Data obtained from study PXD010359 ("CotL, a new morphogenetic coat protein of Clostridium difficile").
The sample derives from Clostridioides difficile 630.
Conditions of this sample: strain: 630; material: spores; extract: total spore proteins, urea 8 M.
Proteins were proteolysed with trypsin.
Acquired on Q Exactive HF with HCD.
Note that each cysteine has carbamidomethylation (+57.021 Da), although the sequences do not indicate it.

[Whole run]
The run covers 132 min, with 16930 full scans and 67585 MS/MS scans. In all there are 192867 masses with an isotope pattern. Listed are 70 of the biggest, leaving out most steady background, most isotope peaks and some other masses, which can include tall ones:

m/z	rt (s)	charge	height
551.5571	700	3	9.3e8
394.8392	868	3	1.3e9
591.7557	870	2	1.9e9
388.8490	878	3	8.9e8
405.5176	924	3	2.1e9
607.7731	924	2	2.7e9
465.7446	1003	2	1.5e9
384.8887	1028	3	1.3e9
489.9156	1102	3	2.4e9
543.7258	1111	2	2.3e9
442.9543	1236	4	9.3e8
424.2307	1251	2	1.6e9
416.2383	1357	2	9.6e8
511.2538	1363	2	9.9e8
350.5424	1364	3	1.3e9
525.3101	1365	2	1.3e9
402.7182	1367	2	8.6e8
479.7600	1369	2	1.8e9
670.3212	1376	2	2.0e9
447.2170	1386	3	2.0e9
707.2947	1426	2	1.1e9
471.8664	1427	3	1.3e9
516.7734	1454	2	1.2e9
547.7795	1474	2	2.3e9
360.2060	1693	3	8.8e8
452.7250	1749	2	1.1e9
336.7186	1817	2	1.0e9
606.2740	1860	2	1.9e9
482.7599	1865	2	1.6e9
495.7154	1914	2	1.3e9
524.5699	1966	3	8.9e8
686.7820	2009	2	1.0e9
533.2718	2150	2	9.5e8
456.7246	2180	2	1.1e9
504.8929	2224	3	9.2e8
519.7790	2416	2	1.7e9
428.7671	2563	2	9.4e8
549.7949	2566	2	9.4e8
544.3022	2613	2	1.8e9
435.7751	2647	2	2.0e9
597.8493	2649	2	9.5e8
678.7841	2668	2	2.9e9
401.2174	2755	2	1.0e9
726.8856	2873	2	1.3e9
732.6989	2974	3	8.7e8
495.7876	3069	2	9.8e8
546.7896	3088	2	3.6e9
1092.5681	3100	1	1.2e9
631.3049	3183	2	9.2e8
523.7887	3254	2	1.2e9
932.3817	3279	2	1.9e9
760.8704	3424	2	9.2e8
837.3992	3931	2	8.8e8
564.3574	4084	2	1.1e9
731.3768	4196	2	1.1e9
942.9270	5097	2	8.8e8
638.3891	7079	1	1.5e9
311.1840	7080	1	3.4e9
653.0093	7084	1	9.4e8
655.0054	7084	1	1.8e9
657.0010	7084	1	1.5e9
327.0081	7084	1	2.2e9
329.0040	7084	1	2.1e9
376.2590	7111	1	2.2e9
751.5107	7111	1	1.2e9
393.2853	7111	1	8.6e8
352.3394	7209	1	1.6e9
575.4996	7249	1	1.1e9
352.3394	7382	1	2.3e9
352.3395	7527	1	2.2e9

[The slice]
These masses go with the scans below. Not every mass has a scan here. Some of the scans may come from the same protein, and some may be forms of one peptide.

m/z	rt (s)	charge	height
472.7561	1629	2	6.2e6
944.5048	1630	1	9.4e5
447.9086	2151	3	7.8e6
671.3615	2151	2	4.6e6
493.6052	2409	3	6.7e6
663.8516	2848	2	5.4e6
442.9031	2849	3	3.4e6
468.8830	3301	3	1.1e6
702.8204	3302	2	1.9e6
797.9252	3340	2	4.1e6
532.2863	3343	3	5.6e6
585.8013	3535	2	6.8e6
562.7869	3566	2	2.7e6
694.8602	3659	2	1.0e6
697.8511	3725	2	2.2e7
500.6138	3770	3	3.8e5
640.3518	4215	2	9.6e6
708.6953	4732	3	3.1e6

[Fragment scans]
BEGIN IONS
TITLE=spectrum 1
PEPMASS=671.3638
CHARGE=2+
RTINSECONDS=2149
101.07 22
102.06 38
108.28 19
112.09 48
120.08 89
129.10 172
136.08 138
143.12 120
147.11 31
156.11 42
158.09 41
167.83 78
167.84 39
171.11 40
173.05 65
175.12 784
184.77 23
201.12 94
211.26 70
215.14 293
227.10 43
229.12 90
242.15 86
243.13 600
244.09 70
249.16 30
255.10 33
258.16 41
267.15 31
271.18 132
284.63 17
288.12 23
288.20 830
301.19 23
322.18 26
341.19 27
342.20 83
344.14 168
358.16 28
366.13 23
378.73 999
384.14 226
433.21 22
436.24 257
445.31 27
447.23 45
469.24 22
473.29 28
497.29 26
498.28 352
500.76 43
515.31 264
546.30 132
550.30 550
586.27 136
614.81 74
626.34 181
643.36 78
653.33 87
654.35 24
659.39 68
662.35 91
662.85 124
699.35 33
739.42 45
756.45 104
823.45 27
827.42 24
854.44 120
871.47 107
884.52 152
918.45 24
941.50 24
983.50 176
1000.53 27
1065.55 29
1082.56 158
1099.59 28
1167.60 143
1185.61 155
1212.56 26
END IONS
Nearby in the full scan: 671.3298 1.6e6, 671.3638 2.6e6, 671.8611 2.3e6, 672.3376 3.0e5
Interpretation: LEVEDIQPSRR (fairly confident, 90%)
Protein: ABC-type transport system, ATP-binding protein (CD630_20680, Q188D7)
Peak identities: 378.73: y6^2; 175.12: y1; 243.13: b2; 550.30: y9^2; 498.28: y4-NH3; 215.14: a2; 515.31: y4; 436.24: y7^2; 626.34: y5-NH3; 983.50: y8-NH3; 344.14: internal VED; 1082.56: y9-NH3; 1167.60: b10; 586.27: b5; 662.85: precursor-NH3^2; 854.44: y7-NH3; 871.47: y7; 756.45: y6; 201.12: internal EV-CO; 662.35: precursor-H2O^2; 229.12: internal EV; 242.15: internal IQ; 342.20: b3; 643.36: y5; 614.81: y10^2; 112.09: immonium R-NH3; 739.42: y6-NH3; 500.76: y8^2; 158.09: y1-NH3; 102.06: immonium E; 699.35: b6; 1099.59: y9; 358.16: internal EVE; 341.19: internal PSR; 497.29: y4-H2O; 322.18: y5^2; 827.42: b7; 101.07: immonium Q

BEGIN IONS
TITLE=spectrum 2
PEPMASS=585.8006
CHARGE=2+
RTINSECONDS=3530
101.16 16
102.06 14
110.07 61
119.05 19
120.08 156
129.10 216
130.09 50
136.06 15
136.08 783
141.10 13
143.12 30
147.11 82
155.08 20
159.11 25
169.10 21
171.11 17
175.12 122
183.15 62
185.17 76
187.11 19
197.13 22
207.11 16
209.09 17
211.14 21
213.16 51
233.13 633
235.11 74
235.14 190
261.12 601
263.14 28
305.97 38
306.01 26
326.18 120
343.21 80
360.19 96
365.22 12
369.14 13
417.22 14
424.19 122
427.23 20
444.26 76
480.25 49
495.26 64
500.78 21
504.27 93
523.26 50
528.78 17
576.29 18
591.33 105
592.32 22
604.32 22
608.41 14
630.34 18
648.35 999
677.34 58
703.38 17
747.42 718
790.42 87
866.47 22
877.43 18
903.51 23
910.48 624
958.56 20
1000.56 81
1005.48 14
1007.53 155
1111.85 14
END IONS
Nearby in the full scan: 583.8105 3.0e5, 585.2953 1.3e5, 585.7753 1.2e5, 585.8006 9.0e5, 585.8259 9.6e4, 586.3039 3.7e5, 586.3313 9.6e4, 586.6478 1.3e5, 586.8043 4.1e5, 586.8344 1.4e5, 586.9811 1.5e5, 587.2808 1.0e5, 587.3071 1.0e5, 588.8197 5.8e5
Interpretation: YPYVGFTPAR (confident, 99%)
Protein: ABC-type transport system, ATP-binding protein (CD630_20680, Q188D7)
Peak identities: 648.35: y6; 136.08: immonium Y; 747.42: y7; 233.13: a2; 910.48: y8; 261.12: b2; 235.14: internal YV-CO; 120.08: immonium F; 1007.53: y9; 175.12: y1; 424.19: b3; 326.18: y3-NH3; 591.33: y5; 360.19: internal PYV; 504.27: y9^2; 343.21: y3; 444.26: y4; 495.26: y9-H2O^2; 523.26: b4; 263.14: internal YV; 169.10: internal PA; 427.23: y4-NH3; 630.34: y6-H2O; 417.22: internal PYVG; 141.10: internal PA-CO

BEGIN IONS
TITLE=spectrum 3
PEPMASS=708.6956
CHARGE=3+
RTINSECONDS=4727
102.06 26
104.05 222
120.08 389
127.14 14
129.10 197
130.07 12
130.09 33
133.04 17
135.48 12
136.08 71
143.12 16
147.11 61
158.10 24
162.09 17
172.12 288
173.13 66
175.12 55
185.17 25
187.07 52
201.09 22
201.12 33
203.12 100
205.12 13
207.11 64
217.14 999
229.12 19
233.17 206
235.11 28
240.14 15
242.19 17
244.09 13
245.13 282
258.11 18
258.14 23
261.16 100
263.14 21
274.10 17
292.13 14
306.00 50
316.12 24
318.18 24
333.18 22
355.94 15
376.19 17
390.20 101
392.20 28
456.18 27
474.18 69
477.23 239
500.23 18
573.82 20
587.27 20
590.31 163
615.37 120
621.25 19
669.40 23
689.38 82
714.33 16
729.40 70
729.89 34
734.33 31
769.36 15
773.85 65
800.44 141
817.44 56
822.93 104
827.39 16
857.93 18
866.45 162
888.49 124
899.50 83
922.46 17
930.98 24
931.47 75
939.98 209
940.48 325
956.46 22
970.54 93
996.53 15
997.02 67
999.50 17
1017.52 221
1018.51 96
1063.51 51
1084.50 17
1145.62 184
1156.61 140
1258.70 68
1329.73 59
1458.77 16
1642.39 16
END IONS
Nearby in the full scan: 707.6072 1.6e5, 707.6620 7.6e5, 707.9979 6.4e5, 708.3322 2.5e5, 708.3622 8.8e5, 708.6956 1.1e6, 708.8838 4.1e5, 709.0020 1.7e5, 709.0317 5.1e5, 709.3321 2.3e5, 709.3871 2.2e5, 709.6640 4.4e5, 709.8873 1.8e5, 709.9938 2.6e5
Interpretation: MLFSGEEALKEAQVISGGEK as its M+1 isotope (confident, 99%)
Protein: ABC-type transport system, ATP-binding protein (CD630_20680, Q188D7)
Peak identities: 217.14: a2; 120.08: immonium F; 940.48: y18^2+i; 245.13: b2; 477.23: y5; 104.05: immonium M; 1017.52: y10; 939.98: y18^2; 233.17: internal LF-CO; 129.10: y1-H2O; 1145.62: y11; 590.31: y6; 866.45: y17^2; 888.49: y9; 822.93: y16^2; 390.20: y4; 261.16: internal LF; 689.38: y7; 931.47: y18-NH3^2; 1258.70: y12; 997.02: y19^2+i; 173.13: internal IS-CO; 207.11: internal FS-CO; 147.11: y1; 1329.73: y13; 817.44: y8; 187.07: internal GE; 729.89: y14^2; 201.12: internal IS; 130.09: y1-NH3; 392.20: b3; 235.11: internal FS; 102.06: immonium E; 316.12: internal GEE; 930.98: y18-H2O^2; 258.14: y2-H2O; 201.09: internal EA; 333.18: y3; 857.93: y17-NH3^2; 242.19: internal LK; 999.50: y10-H2O; 274.10: internal SGE; 1458.77: y14; 996.53: y19^2; 292.13: internal FSG; 244.09: internal GGE; 130.07: y2-NH3^2

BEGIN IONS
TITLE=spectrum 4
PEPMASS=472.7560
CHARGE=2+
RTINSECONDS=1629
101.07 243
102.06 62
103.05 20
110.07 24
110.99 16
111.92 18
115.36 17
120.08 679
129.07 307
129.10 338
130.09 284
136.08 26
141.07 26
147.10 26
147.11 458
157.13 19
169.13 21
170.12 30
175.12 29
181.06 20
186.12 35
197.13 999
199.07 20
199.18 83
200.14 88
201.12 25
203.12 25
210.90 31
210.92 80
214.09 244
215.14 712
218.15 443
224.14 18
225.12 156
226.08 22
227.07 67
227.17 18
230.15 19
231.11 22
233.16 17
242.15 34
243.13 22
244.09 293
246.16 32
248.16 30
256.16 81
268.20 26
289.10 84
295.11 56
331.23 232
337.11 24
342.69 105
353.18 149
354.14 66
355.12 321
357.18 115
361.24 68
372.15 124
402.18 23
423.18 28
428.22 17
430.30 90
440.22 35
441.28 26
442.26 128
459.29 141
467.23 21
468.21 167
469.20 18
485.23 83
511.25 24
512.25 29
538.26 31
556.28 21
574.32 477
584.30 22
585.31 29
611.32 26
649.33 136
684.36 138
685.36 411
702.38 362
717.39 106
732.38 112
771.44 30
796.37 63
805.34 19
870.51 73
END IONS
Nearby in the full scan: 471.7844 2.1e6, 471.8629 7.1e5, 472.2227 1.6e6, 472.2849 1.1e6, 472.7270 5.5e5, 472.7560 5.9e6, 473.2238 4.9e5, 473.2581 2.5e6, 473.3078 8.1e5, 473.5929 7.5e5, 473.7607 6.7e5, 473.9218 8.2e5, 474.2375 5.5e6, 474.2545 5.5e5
Interpretation: EIQDQLAK (confident, 99%)
Protein: ABC-type transport system, ATP-binding protein (CD630_20680, Q188D7)
Peak identities: 215.14: a2; 574.32: y5; 147.11: y1; 218.15: y2; 685.36: y6-NH3; 702.38: y6; 129.10: y1-H2O; 244.09: internal QD; 130.09: y1-NH3; 101.07: immonium Q; 331.23: y3; 468.21: b4-H2O; 225.12: b2-H2O; 353.18: b3-H2O; 459.29: y4; 684.36: y6-H2O; 442.26: y4-NH3; 372.15: internal QDQ; 357.18: internal IQD; 342.69: y6-H2O^2; 200.14: y2-H2O; 102.06: a1; 242.15: internal IQ; 441.28: y4-H2O; 201.12: y2-NH3; 243.13: b2; 230.15: y4^2; 428.22: internal DQLA

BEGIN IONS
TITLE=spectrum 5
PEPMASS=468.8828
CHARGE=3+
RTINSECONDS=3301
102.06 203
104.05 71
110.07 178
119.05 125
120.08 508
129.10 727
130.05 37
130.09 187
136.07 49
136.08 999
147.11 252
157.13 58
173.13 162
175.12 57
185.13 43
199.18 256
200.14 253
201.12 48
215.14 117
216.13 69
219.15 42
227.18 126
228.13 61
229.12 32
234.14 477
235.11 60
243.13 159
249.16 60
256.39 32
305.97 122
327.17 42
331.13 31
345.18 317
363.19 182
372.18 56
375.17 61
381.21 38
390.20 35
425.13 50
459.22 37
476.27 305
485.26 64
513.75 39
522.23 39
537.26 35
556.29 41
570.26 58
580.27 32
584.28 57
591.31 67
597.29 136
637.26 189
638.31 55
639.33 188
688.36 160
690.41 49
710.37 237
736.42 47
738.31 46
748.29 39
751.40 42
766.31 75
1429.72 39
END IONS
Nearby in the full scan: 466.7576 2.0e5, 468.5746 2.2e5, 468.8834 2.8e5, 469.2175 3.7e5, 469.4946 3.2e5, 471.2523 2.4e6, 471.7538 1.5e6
Interpretation: KMDFDEYLESK (confident, 99%)
Protein: ABC-type transport system, ATP-binding protein (CD630_20680, Q188D7)
Peak identities: 136.08: immonium Y; 129.10: y1-H2O; 120.08: immonium F; 234.14: y2; 345.18: y3-H2O; 476.27: y4; 147.11: y1; 102.06: immonium E; 637.26: b5; 639.33: y5; 130.09: y1-NH3; 363.19: y3; 243.13: internal LE; 215.14: internal LE-CO; 766.31: b6; 104.05: immonium M; 216.13: y2-H2O; 375.17: b3; 738.31: a6; 522.23: b4; 748.29: b6-H2O

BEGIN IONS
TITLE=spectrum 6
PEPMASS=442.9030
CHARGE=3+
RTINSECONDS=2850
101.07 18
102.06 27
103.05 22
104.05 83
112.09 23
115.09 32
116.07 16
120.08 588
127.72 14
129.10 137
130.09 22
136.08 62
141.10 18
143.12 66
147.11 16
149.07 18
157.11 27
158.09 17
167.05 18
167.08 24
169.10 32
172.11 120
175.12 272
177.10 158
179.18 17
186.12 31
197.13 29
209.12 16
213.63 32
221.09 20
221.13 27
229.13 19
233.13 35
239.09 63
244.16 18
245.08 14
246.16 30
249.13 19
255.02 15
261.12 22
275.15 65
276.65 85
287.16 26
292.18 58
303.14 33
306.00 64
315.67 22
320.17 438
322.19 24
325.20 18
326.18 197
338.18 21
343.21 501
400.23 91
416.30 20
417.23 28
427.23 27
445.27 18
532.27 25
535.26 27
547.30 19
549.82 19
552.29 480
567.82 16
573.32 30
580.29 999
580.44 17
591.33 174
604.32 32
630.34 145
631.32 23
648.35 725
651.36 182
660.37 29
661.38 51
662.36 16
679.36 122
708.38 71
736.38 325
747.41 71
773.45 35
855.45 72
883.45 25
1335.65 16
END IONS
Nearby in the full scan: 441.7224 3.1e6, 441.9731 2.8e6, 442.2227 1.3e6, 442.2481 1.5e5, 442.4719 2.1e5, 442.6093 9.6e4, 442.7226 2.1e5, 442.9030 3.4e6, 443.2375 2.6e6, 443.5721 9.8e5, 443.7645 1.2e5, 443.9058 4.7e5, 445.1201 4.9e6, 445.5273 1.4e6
Compared with scan 2, the neutral mass is about 156.10 Da heavier. The peaks in common include scan 2's y1, y3, y5, y6 and y7. Moved by the same mass: that scan's b2 to 417.23 (b3 here), b3 to 580.29 (b4 here), b4 to 679.36 (b5 here).
Interpretation: RYPYVGFTPAR (confident, 99%)
Protein: ABC-type transport system, ATP-binding protein (CD630_20680, Q188D7)
Peak identities: 580.29: b4; 648.35: y6; 120.08: immonium F; 343.21: y3; 552.29: a4; 320.17: b2; 736.38: b6; 175.12: y1; 326.18: y3-NH3; 651.36: a5; 591.33: y5; 630.34: y6-H2O; 679.36: b5; 172.11: y3^2; 855.45: a7; 747.41: y7; 708.38: a6; 136.08: immonium Y; 292.18: a2; 233.13: internal YP-CO; 303.14: b2-NH3; 213.63: y4-H2O^2; 169.10: internal PA; 246.16: y2; 573.32: y5-H2O; 417.23: b3; 427.23: y4-NH3; 157.11: y1-H2O; 221.13: internal FT-CO; 287.16: y5-H2O^2; 883.45: b7; 532.27: b9-H2O^2; 112.09: immonium R-NH3; 631.32: y6-NH3; 261.12: internal YP; 315.67: y6-H2O^2; 229.13: y2-NH3; 249.13: internal FT; 325.20: y3-H2O; 141.10: internal PA-CO; 158.09: y1-NH3; 209.12: b3^2

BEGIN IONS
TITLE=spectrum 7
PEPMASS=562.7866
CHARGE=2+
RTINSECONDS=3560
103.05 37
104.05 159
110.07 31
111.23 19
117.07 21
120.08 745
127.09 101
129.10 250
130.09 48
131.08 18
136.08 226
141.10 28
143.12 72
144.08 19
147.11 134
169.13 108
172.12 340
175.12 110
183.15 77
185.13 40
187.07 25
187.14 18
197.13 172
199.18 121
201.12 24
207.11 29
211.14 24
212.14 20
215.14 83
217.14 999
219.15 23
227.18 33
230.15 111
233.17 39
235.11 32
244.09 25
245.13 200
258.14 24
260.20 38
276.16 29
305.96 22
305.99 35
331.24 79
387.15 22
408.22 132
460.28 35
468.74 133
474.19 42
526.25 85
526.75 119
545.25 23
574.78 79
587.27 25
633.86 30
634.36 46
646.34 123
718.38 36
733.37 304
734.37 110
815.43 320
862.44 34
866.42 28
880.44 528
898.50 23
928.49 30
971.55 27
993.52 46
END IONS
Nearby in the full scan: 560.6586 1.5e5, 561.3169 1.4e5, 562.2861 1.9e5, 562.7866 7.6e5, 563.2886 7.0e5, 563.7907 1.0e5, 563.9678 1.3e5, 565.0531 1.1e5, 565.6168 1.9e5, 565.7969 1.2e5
Interpretation: MLFSGEEALK (confident, 99%)
Protein: ABC-type transport system, ATP-binding protein (CD630_20680, Q188D7)
Peak identities: 217.14: a2; 120.08: immonium F; 880.44: y8; 733.37: y7; 129.10: y1-H2O; 245.13: b2; 104.05: immonium M; 147.11: y1; 646.34: y6; 331.24: y3; 130.09: y1-NH3; 993.52: y9; 185.13: internal AL; 260.20: y2; 460.28: y4; 862.44: y8-H2O; 235.11: internal FS; 207.11: internal FS-CO; 187.07: internal GE

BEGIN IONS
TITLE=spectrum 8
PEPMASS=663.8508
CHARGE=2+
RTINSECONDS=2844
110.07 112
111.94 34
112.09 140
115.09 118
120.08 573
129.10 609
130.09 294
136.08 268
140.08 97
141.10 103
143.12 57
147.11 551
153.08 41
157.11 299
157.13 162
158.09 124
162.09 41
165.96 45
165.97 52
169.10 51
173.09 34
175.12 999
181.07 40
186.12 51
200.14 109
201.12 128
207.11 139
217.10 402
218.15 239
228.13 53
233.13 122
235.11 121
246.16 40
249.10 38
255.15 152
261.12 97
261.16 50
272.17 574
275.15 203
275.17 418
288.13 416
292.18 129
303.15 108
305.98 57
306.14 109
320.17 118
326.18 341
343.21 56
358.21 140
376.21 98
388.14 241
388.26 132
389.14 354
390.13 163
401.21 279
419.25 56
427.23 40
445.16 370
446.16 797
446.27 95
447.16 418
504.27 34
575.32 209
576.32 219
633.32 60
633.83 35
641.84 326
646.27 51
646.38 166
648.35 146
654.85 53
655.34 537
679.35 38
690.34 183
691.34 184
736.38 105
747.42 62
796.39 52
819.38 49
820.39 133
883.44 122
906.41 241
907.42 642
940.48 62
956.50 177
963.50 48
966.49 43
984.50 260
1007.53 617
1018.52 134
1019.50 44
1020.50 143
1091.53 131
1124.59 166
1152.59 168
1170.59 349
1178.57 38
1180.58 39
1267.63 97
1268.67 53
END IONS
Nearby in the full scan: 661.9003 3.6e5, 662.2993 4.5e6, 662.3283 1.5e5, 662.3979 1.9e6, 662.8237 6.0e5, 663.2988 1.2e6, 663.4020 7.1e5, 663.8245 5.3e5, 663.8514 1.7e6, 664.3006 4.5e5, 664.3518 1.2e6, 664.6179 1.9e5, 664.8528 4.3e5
Same neutral mass as scan 6, in a different charge state and at about the same time. Shared peaks include that scan's b2, b5, b6, y1, y2, y3, y6 and y7.
Interpretation: RYPYVGFTPAR (confident, 99%)
Protein: ABC-type transport system, ATP-binding protein (CD630_20680, Q188D7)
Peak identities: 175.12: y1; 1007.53: y9; 120.08: immonium F; 655.34: precursor-NH3^2; 288.13: internal GFT-H2O; 1170.59: y10; 326.18: y3-NH3; 157.11: y1-H2O; 136.08: immonium Y; 984.50: b8; 956.50: a8; 1152.59: b10; 1124.59: a10; 648.35: y6; 112.09: immonium R-NH3; 292.18: a2; 158.09: y1-NH3; 320.17: b2; 306.14: internal GFT; 303.15: b2-NH3; 736.38: b6; 747.42: y7; 343.21: y3; 654.85: precursor-H2O^2; 966.49: b8-H2O; 246.16: y2; 427.23: y4-NH3; 679.35: b5; 504.27: y9^2

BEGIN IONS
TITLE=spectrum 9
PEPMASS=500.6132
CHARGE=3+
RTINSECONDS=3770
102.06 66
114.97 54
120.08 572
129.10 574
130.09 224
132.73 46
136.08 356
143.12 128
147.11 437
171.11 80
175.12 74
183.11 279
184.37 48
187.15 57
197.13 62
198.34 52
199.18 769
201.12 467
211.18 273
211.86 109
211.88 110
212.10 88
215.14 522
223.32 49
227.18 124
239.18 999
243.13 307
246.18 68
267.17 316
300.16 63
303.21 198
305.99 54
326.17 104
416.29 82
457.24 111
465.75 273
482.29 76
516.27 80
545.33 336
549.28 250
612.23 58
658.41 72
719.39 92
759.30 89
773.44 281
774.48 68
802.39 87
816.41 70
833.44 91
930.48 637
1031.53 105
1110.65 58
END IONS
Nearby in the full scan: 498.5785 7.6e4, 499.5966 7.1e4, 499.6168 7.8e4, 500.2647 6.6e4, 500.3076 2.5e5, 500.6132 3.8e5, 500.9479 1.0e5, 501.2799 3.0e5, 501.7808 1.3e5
Interpretation: IIEITPNGIMDRK (confident, 99%)
Protein: ABC-type transport system, ATP-binding protein (CD630_20680, Q188D7)
Peak identities: 199.18: a2; 930.48: y8; 129.10: y1-H2O; 147.11: y1; 465.75: y8^2; 549.28: y4; 130.09: y1-NH3; 303.21: y2; 227.18: b2; 457.24: y8-NH3^2; 1031.53: y9; 719.39: y6; 833.44: y7; 516.27: y9^2; 816.41: y7-NH3; 102.06: immonium E

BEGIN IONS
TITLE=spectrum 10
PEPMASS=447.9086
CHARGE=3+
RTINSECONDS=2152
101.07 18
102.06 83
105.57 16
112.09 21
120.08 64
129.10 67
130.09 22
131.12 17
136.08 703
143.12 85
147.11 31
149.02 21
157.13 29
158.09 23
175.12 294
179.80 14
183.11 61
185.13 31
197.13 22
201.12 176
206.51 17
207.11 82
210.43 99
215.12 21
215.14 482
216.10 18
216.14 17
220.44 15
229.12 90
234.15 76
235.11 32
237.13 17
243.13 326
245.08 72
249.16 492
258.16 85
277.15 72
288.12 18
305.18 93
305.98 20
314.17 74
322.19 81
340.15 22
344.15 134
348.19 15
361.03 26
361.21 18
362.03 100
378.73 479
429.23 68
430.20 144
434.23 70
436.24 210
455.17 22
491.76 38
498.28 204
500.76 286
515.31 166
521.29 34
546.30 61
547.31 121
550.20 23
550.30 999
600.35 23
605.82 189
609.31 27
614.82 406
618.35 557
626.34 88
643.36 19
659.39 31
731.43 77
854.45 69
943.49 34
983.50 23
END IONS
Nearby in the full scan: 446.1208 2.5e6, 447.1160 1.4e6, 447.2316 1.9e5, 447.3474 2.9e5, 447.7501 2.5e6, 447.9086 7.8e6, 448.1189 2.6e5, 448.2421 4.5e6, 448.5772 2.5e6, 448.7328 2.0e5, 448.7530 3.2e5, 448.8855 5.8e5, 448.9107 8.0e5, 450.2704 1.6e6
Same neutral mass as scan 1, in a different charge state and at about the same time. The peaks in common include that scan's y4, y5, y5^2, y6^2, y7^2, y8^2, y9^2 and y10^2.
Interpretation: LEVEDIQPSRR (confident, 99%)
Protein: ABC-type transport system, ATP-binding protein (CD630_20680, Q188D7)
Peak identities: 550.30: y9^2; 215.14: a2; 378.73: y6^2; 614.82: y10^2; 243.13: b2; 175.12: y1; 500.76: y8^2; 436.24: y7^2; 498.28: y4-NH3; 605.82: y10-H2O^2; 201.12: internal EV-CO; 515.31: y4; 344.15: internal VED; 229.12: internal EV; 626.34: y5-NH3; 258.16: y4^2; 102.06: immonium E; 322.19: y5^2; 245.08: internal ED; 854.45: y7-NH3; 491.76: y8-H2O^2; 983.50: y8-NH3; 158.09: y1-NH3; 112.09: immonium R-NH3; 643.36: y5; 101.07: immonium Q
Another precursor seems to contribute: YIALEASK (2+, m/z 447.75): 147.11: y1; 234.15: y2; 277.15: b2; 305.18: y3; 434.23: y4; 547.31: y5; 618.35: y6; 731.43: y7

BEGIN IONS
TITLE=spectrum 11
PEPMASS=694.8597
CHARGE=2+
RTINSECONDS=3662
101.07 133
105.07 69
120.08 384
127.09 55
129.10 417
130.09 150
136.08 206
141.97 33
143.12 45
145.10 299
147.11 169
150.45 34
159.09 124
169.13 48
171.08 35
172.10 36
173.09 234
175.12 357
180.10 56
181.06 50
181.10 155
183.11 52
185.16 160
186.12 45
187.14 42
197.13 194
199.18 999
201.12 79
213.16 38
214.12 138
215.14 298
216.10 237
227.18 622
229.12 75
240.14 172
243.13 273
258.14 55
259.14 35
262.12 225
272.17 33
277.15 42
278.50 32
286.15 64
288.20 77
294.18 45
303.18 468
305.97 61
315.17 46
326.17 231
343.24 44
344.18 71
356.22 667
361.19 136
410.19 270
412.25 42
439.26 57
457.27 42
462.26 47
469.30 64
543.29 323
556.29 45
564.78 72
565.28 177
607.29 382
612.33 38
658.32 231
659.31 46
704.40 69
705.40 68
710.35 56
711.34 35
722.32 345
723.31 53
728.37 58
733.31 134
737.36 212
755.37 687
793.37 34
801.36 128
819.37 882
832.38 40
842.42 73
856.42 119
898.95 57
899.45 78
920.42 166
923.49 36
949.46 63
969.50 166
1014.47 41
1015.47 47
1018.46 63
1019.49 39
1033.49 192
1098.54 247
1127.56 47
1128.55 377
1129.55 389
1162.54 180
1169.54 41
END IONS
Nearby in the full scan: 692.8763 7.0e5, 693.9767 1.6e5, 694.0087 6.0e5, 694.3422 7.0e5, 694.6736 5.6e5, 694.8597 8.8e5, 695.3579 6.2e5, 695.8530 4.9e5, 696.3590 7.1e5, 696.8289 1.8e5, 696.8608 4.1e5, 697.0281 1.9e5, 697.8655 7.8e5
Against scan 9, the neutral mass is about 111.11 Da lighter. Recurring here: scan 9's b2. Moved by the same mass, divided by the ion's charge: that scan's y7 to 722.32 (y6 here), y8 to 819.37 (y7 here), y8^2 to 410.19 (y7^2 here), y9 to 920.42 (y8 here).
Interpretation: IIEITPN(+0.98)GIM(+15.99)DR (confident, 99%)
Protein: ABC-type transport system, ATP-binding protein (CD630_20680, Q188D7)
Peak identities: 199.18: a2; 819.37: y7; 755.37: y7-CH4SO; 356.22: b3; 227.18: b2; 607.29: y5; 175.12: y1; 722.32: y6; 410.19: y7^2; 1098.54: y10-CH4SO; 326.17: internal EIT-H2O; 1033.49: y9; 1162.54: y10; 920.42: y8; 969.50: y9-CH4SO; 801.36: y7-H2O; 856.42: y8-CH4SO; 344.18: internal EIT; 469.30: b4

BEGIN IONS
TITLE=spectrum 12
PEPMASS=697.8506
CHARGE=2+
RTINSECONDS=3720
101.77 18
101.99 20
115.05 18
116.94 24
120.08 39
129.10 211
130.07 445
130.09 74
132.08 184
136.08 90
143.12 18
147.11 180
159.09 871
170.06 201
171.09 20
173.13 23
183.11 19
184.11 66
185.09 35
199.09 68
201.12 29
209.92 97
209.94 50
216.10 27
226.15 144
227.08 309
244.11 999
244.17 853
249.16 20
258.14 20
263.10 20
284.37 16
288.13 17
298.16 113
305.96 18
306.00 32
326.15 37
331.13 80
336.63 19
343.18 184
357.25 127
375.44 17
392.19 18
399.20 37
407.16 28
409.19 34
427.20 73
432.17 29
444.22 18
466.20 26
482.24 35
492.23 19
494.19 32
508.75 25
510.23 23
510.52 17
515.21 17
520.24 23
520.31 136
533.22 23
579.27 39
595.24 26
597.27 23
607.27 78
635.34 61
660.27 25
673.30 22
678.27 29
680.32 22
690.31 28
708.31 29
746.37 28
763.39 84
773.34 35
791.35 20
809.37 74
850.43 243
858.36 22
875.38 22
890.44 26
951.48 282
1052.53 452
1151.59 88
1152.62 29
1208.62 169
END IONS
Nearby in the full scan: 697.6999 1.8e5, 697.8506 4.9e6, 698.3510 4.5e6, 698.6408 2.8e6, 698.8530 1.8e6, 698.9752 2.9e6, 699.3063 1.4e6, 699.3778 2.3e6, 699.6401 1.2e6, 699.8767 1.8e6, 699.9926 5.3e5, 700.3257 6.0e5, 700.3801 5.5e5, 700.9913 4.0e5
Interpretation: WGVTTSQDYLPK (confident, 99%)
Protein: ABC-type transport system, ATP-binding protein (CD630_20680, Q188D7)
Peak identities: 244.11: b2; 159.09: immonium W; 244.17: y2; 1052.53: y9; 951.48: y8; 850.43: y7; 129.10: y1-H2O; 343.18: b3; 147.11: y1; 1208.62: y11; 226.15: y2-H2O; 520.31: y4; 357.25: y3; 136.08: immonium Y; 1151.59: y10; 763.39: y6; 331.13: internal SQD; 130.09: y1-NH3; 635.34: y5; 494.19: internal SQDY; 432.17: internal TSQD; 201.12: internal VT; 407.16: internal QDY; 746.37: y6-NH3; 216.10: internal SQ; 173.13: internal VT-CO; 520.24: internal QDYL; 858.36: b8-NH3; 875.38: b8; 258.14: internal GVT; 183.11: internal VT-H2O; 444.22: b4

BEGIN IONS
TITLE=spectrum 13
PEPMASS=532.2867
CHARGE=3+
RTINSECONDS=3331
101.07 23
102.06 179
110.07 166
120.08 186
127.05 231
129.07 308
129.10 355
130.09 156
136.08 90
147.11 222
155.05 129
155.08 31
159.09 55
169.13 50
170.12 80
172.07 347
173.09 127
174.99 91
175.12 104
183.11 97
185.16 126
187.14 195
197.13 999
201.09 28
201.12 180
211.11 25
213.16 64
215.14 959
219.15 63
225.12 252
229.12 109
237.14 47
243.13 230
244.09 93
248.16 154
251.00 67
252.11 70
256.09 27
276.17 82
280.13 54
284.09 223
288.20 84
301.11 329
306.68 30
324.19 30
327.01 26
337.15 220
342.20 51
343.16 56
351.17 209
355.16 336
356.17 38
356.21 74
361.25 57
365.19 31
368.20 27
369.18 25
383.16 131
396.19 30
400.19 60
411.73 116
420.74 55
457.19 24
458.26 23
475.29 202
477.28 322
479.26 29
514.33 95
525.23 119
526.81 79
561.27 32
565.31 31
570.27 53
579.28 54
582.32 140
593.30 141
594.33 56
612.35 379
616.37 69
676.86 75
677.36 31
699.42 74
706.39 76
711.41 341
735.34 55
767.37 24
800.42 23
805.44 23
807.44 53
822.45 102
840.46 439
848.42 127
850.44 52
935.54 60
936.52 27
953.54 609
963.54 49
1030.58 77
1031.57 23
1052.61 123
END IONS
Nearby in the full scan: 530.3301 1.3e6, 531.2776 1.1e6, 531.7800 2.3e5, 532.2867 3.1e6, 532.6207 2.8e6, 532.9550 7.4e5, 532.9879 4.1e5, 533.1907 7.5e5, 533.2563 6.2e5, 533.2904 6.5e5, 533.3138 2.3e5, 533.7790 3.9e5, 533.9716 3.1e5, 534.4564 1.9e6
Interpretation: EIGNEVLEVHNLTK (confident, 99%)
Protein: ABC-type transport system, ATP-binding protein (CD630_20680, Q188D7)
Peak identities: 215.14: a2; 953.54: y8; 840.46: y7; 612.35: y5; 129.10: y1-H2O; 172.07: internal GN; 711.41: y6; 301.11: internal GNE; 477.28: y8^2; 225.12: b2-H2O; 243.13: b2; 147.11: y1; 475.29: y4; 201.12: internal EV-CO; 102.06: a1; 110.07: immonium H; 130.09: y1-NH3; 248.16: y2; 582.32: y10-H2O^2; 185.16: internal VL-CO; 1052.61: y9; 525.23: b5-H2O; 411.73: y7-H2O^2; 229.12: internal EV; 822.45: y7-H2O; 244.09: internal NE; 526.81: y9^2; 676.86: y12^2; 356.21: y6^2; 252.11: internal HN; 213.16: internal VL; 400.19: internal GNEV; 935.54: y8-H2O; 361.25: y3; 343.16: internal NEV; 420.74: y7^2; 342.20: internal EVL; 237.14: internal VH; 365.19: internal HNL; 306.68: y5^2; 324.19: internal EVL-H2O; 396.19: b4-H2O; 479.26: internal LEVH; 936.52: y8-NH3; 211.11: internal EV-H2O; 458.26: y4-NH3

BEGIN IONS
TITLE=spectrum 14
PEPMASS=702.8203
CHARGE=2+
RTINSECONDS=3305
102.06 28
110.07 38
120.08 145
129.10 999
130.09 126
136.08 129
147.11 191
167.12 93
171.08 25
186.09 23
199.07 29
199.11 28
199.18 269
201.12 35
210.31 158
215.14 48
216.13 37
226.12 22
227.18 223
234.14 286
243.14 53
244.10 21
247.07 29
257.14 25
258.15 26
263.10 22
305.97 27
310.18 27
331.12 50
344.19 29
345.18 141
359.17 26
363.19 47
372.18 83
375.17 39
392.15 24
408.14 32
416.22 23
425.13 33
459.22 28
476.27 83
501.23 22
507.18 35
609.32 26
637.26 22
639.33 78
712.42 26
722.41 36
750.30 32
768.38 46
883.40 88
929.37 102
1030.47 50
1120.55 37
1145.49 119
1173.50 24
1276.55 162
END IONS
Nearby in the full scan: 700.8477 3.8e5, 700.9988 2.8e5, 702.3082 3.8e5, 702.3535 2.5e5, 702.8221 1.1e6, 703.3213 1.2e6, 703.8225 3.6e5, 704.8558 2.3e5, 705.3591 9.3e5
Same neutral mass as scan 5, at another charge and at about the same time. Recurring here: scan 5's b3, b5, y1, y2, y3, y4 and y5.
Interpretation: KMDFDEYLESK (confident, 99%)
Protein: ABC-type transport system, ATP-binding protein (CD630_20680, Q188D7)
Peak identities: 129.10: y1-H2O; 234.14: y2; 147.11: y1; 1276.55: y10; 120.08: immonium F; 345.18: y3-H2O; 136.08: immonium Y; 130.09: y1-NH3; 1145.49: y9; 929.37: b7; 883.40: y7; 476.27: y4; 639.33: y5; 243.14: internal LE; 1030.47: y8; 215.14: internal LE-CO; 363.19: y3; 768.38: y6; 375.17: b3; 216.13: y2-H2O; 408.14: internal DEY; 247.07: internal MD; 102.06: immonium E; 392.15: internal FDE; 637.26: b5; 263.10: internal DF

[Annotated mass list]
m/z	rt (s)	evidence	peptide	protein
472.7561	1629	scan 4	EIQDQLAK	ABC-type transport system, ATP-binding protein (Q188D7)
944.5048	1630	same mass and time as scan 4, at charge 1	EIQDQLAK	ABC-type transport system, ATP-binding protein (Q188D7)
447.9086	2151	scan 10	LEVEDIQPSRR	ABC-type transport system, ATP-binding protein (Q188D7)
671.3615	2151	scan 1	LEVEDIQPSRR	ABC-type transport system, ATP-binding protein (Q188D7)
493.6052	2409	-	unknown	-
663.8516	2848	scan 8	RYPYVGFTPAR	ABC-type transport system, ATP-binding protein (Q188D7)
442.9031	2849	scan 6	RYPYVGFTPAR	ABC-type transport system, ATP-binding protein (Q188D7)
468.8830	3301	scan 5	KMDFDEYLESK	ABC-type transport system, ATP-binding protein (Q188D7)
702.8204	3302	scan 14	KMDFDEYLESK	ABC-type transport system, ATP-binding protein (Q188D7)
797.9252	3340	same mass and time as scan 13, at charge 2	EIGNEVLEVHNLTK	ABC-type transport system, ATP-binding protein (Q188D7)
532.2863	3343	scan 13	EIGNEVLEVHNLTK	ABC-type transport system, ATP-binding protein (Q188D7)
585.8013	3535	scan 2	YPYVGFTPAR	ABC-type transport system, ATP-binding protein (Q188D7)
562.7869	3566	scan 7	MLFSGEEALK	ABC-type transport system, ATP-binding protein (Q188D7)
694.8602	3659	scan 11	IIEITPN(+0.98)GIM(+15.99)DR	ABC-type transport system, ATP-binding protein (Q188D7)
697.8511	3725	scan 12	WGVTTSQDYLPK	ABC-type transport system, ATP-binding protein (Q188D7)
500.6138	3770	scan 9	IIEITPNGIMDRK	ABC-type transport system, ATP-binding protein (Q188D7)
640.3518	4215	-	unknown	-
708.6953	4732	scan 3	MLFSGEEALKEAQVISGGEK as its M+1 isotope	ABC-type transport system, ATP-binding protein (Q188D7)

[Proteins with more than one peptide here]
- Scans 1, 2, 3, 4, 5, 6, 7, 8, 9, 10, 11, 12, 13 and 14: 11 peptides of ABC-type transport system, ATP-binding protein (CD630_20680, Q188D7). These scans cover residues 293-328, 378-389, 425-444 and 505-535 of its 541 residues.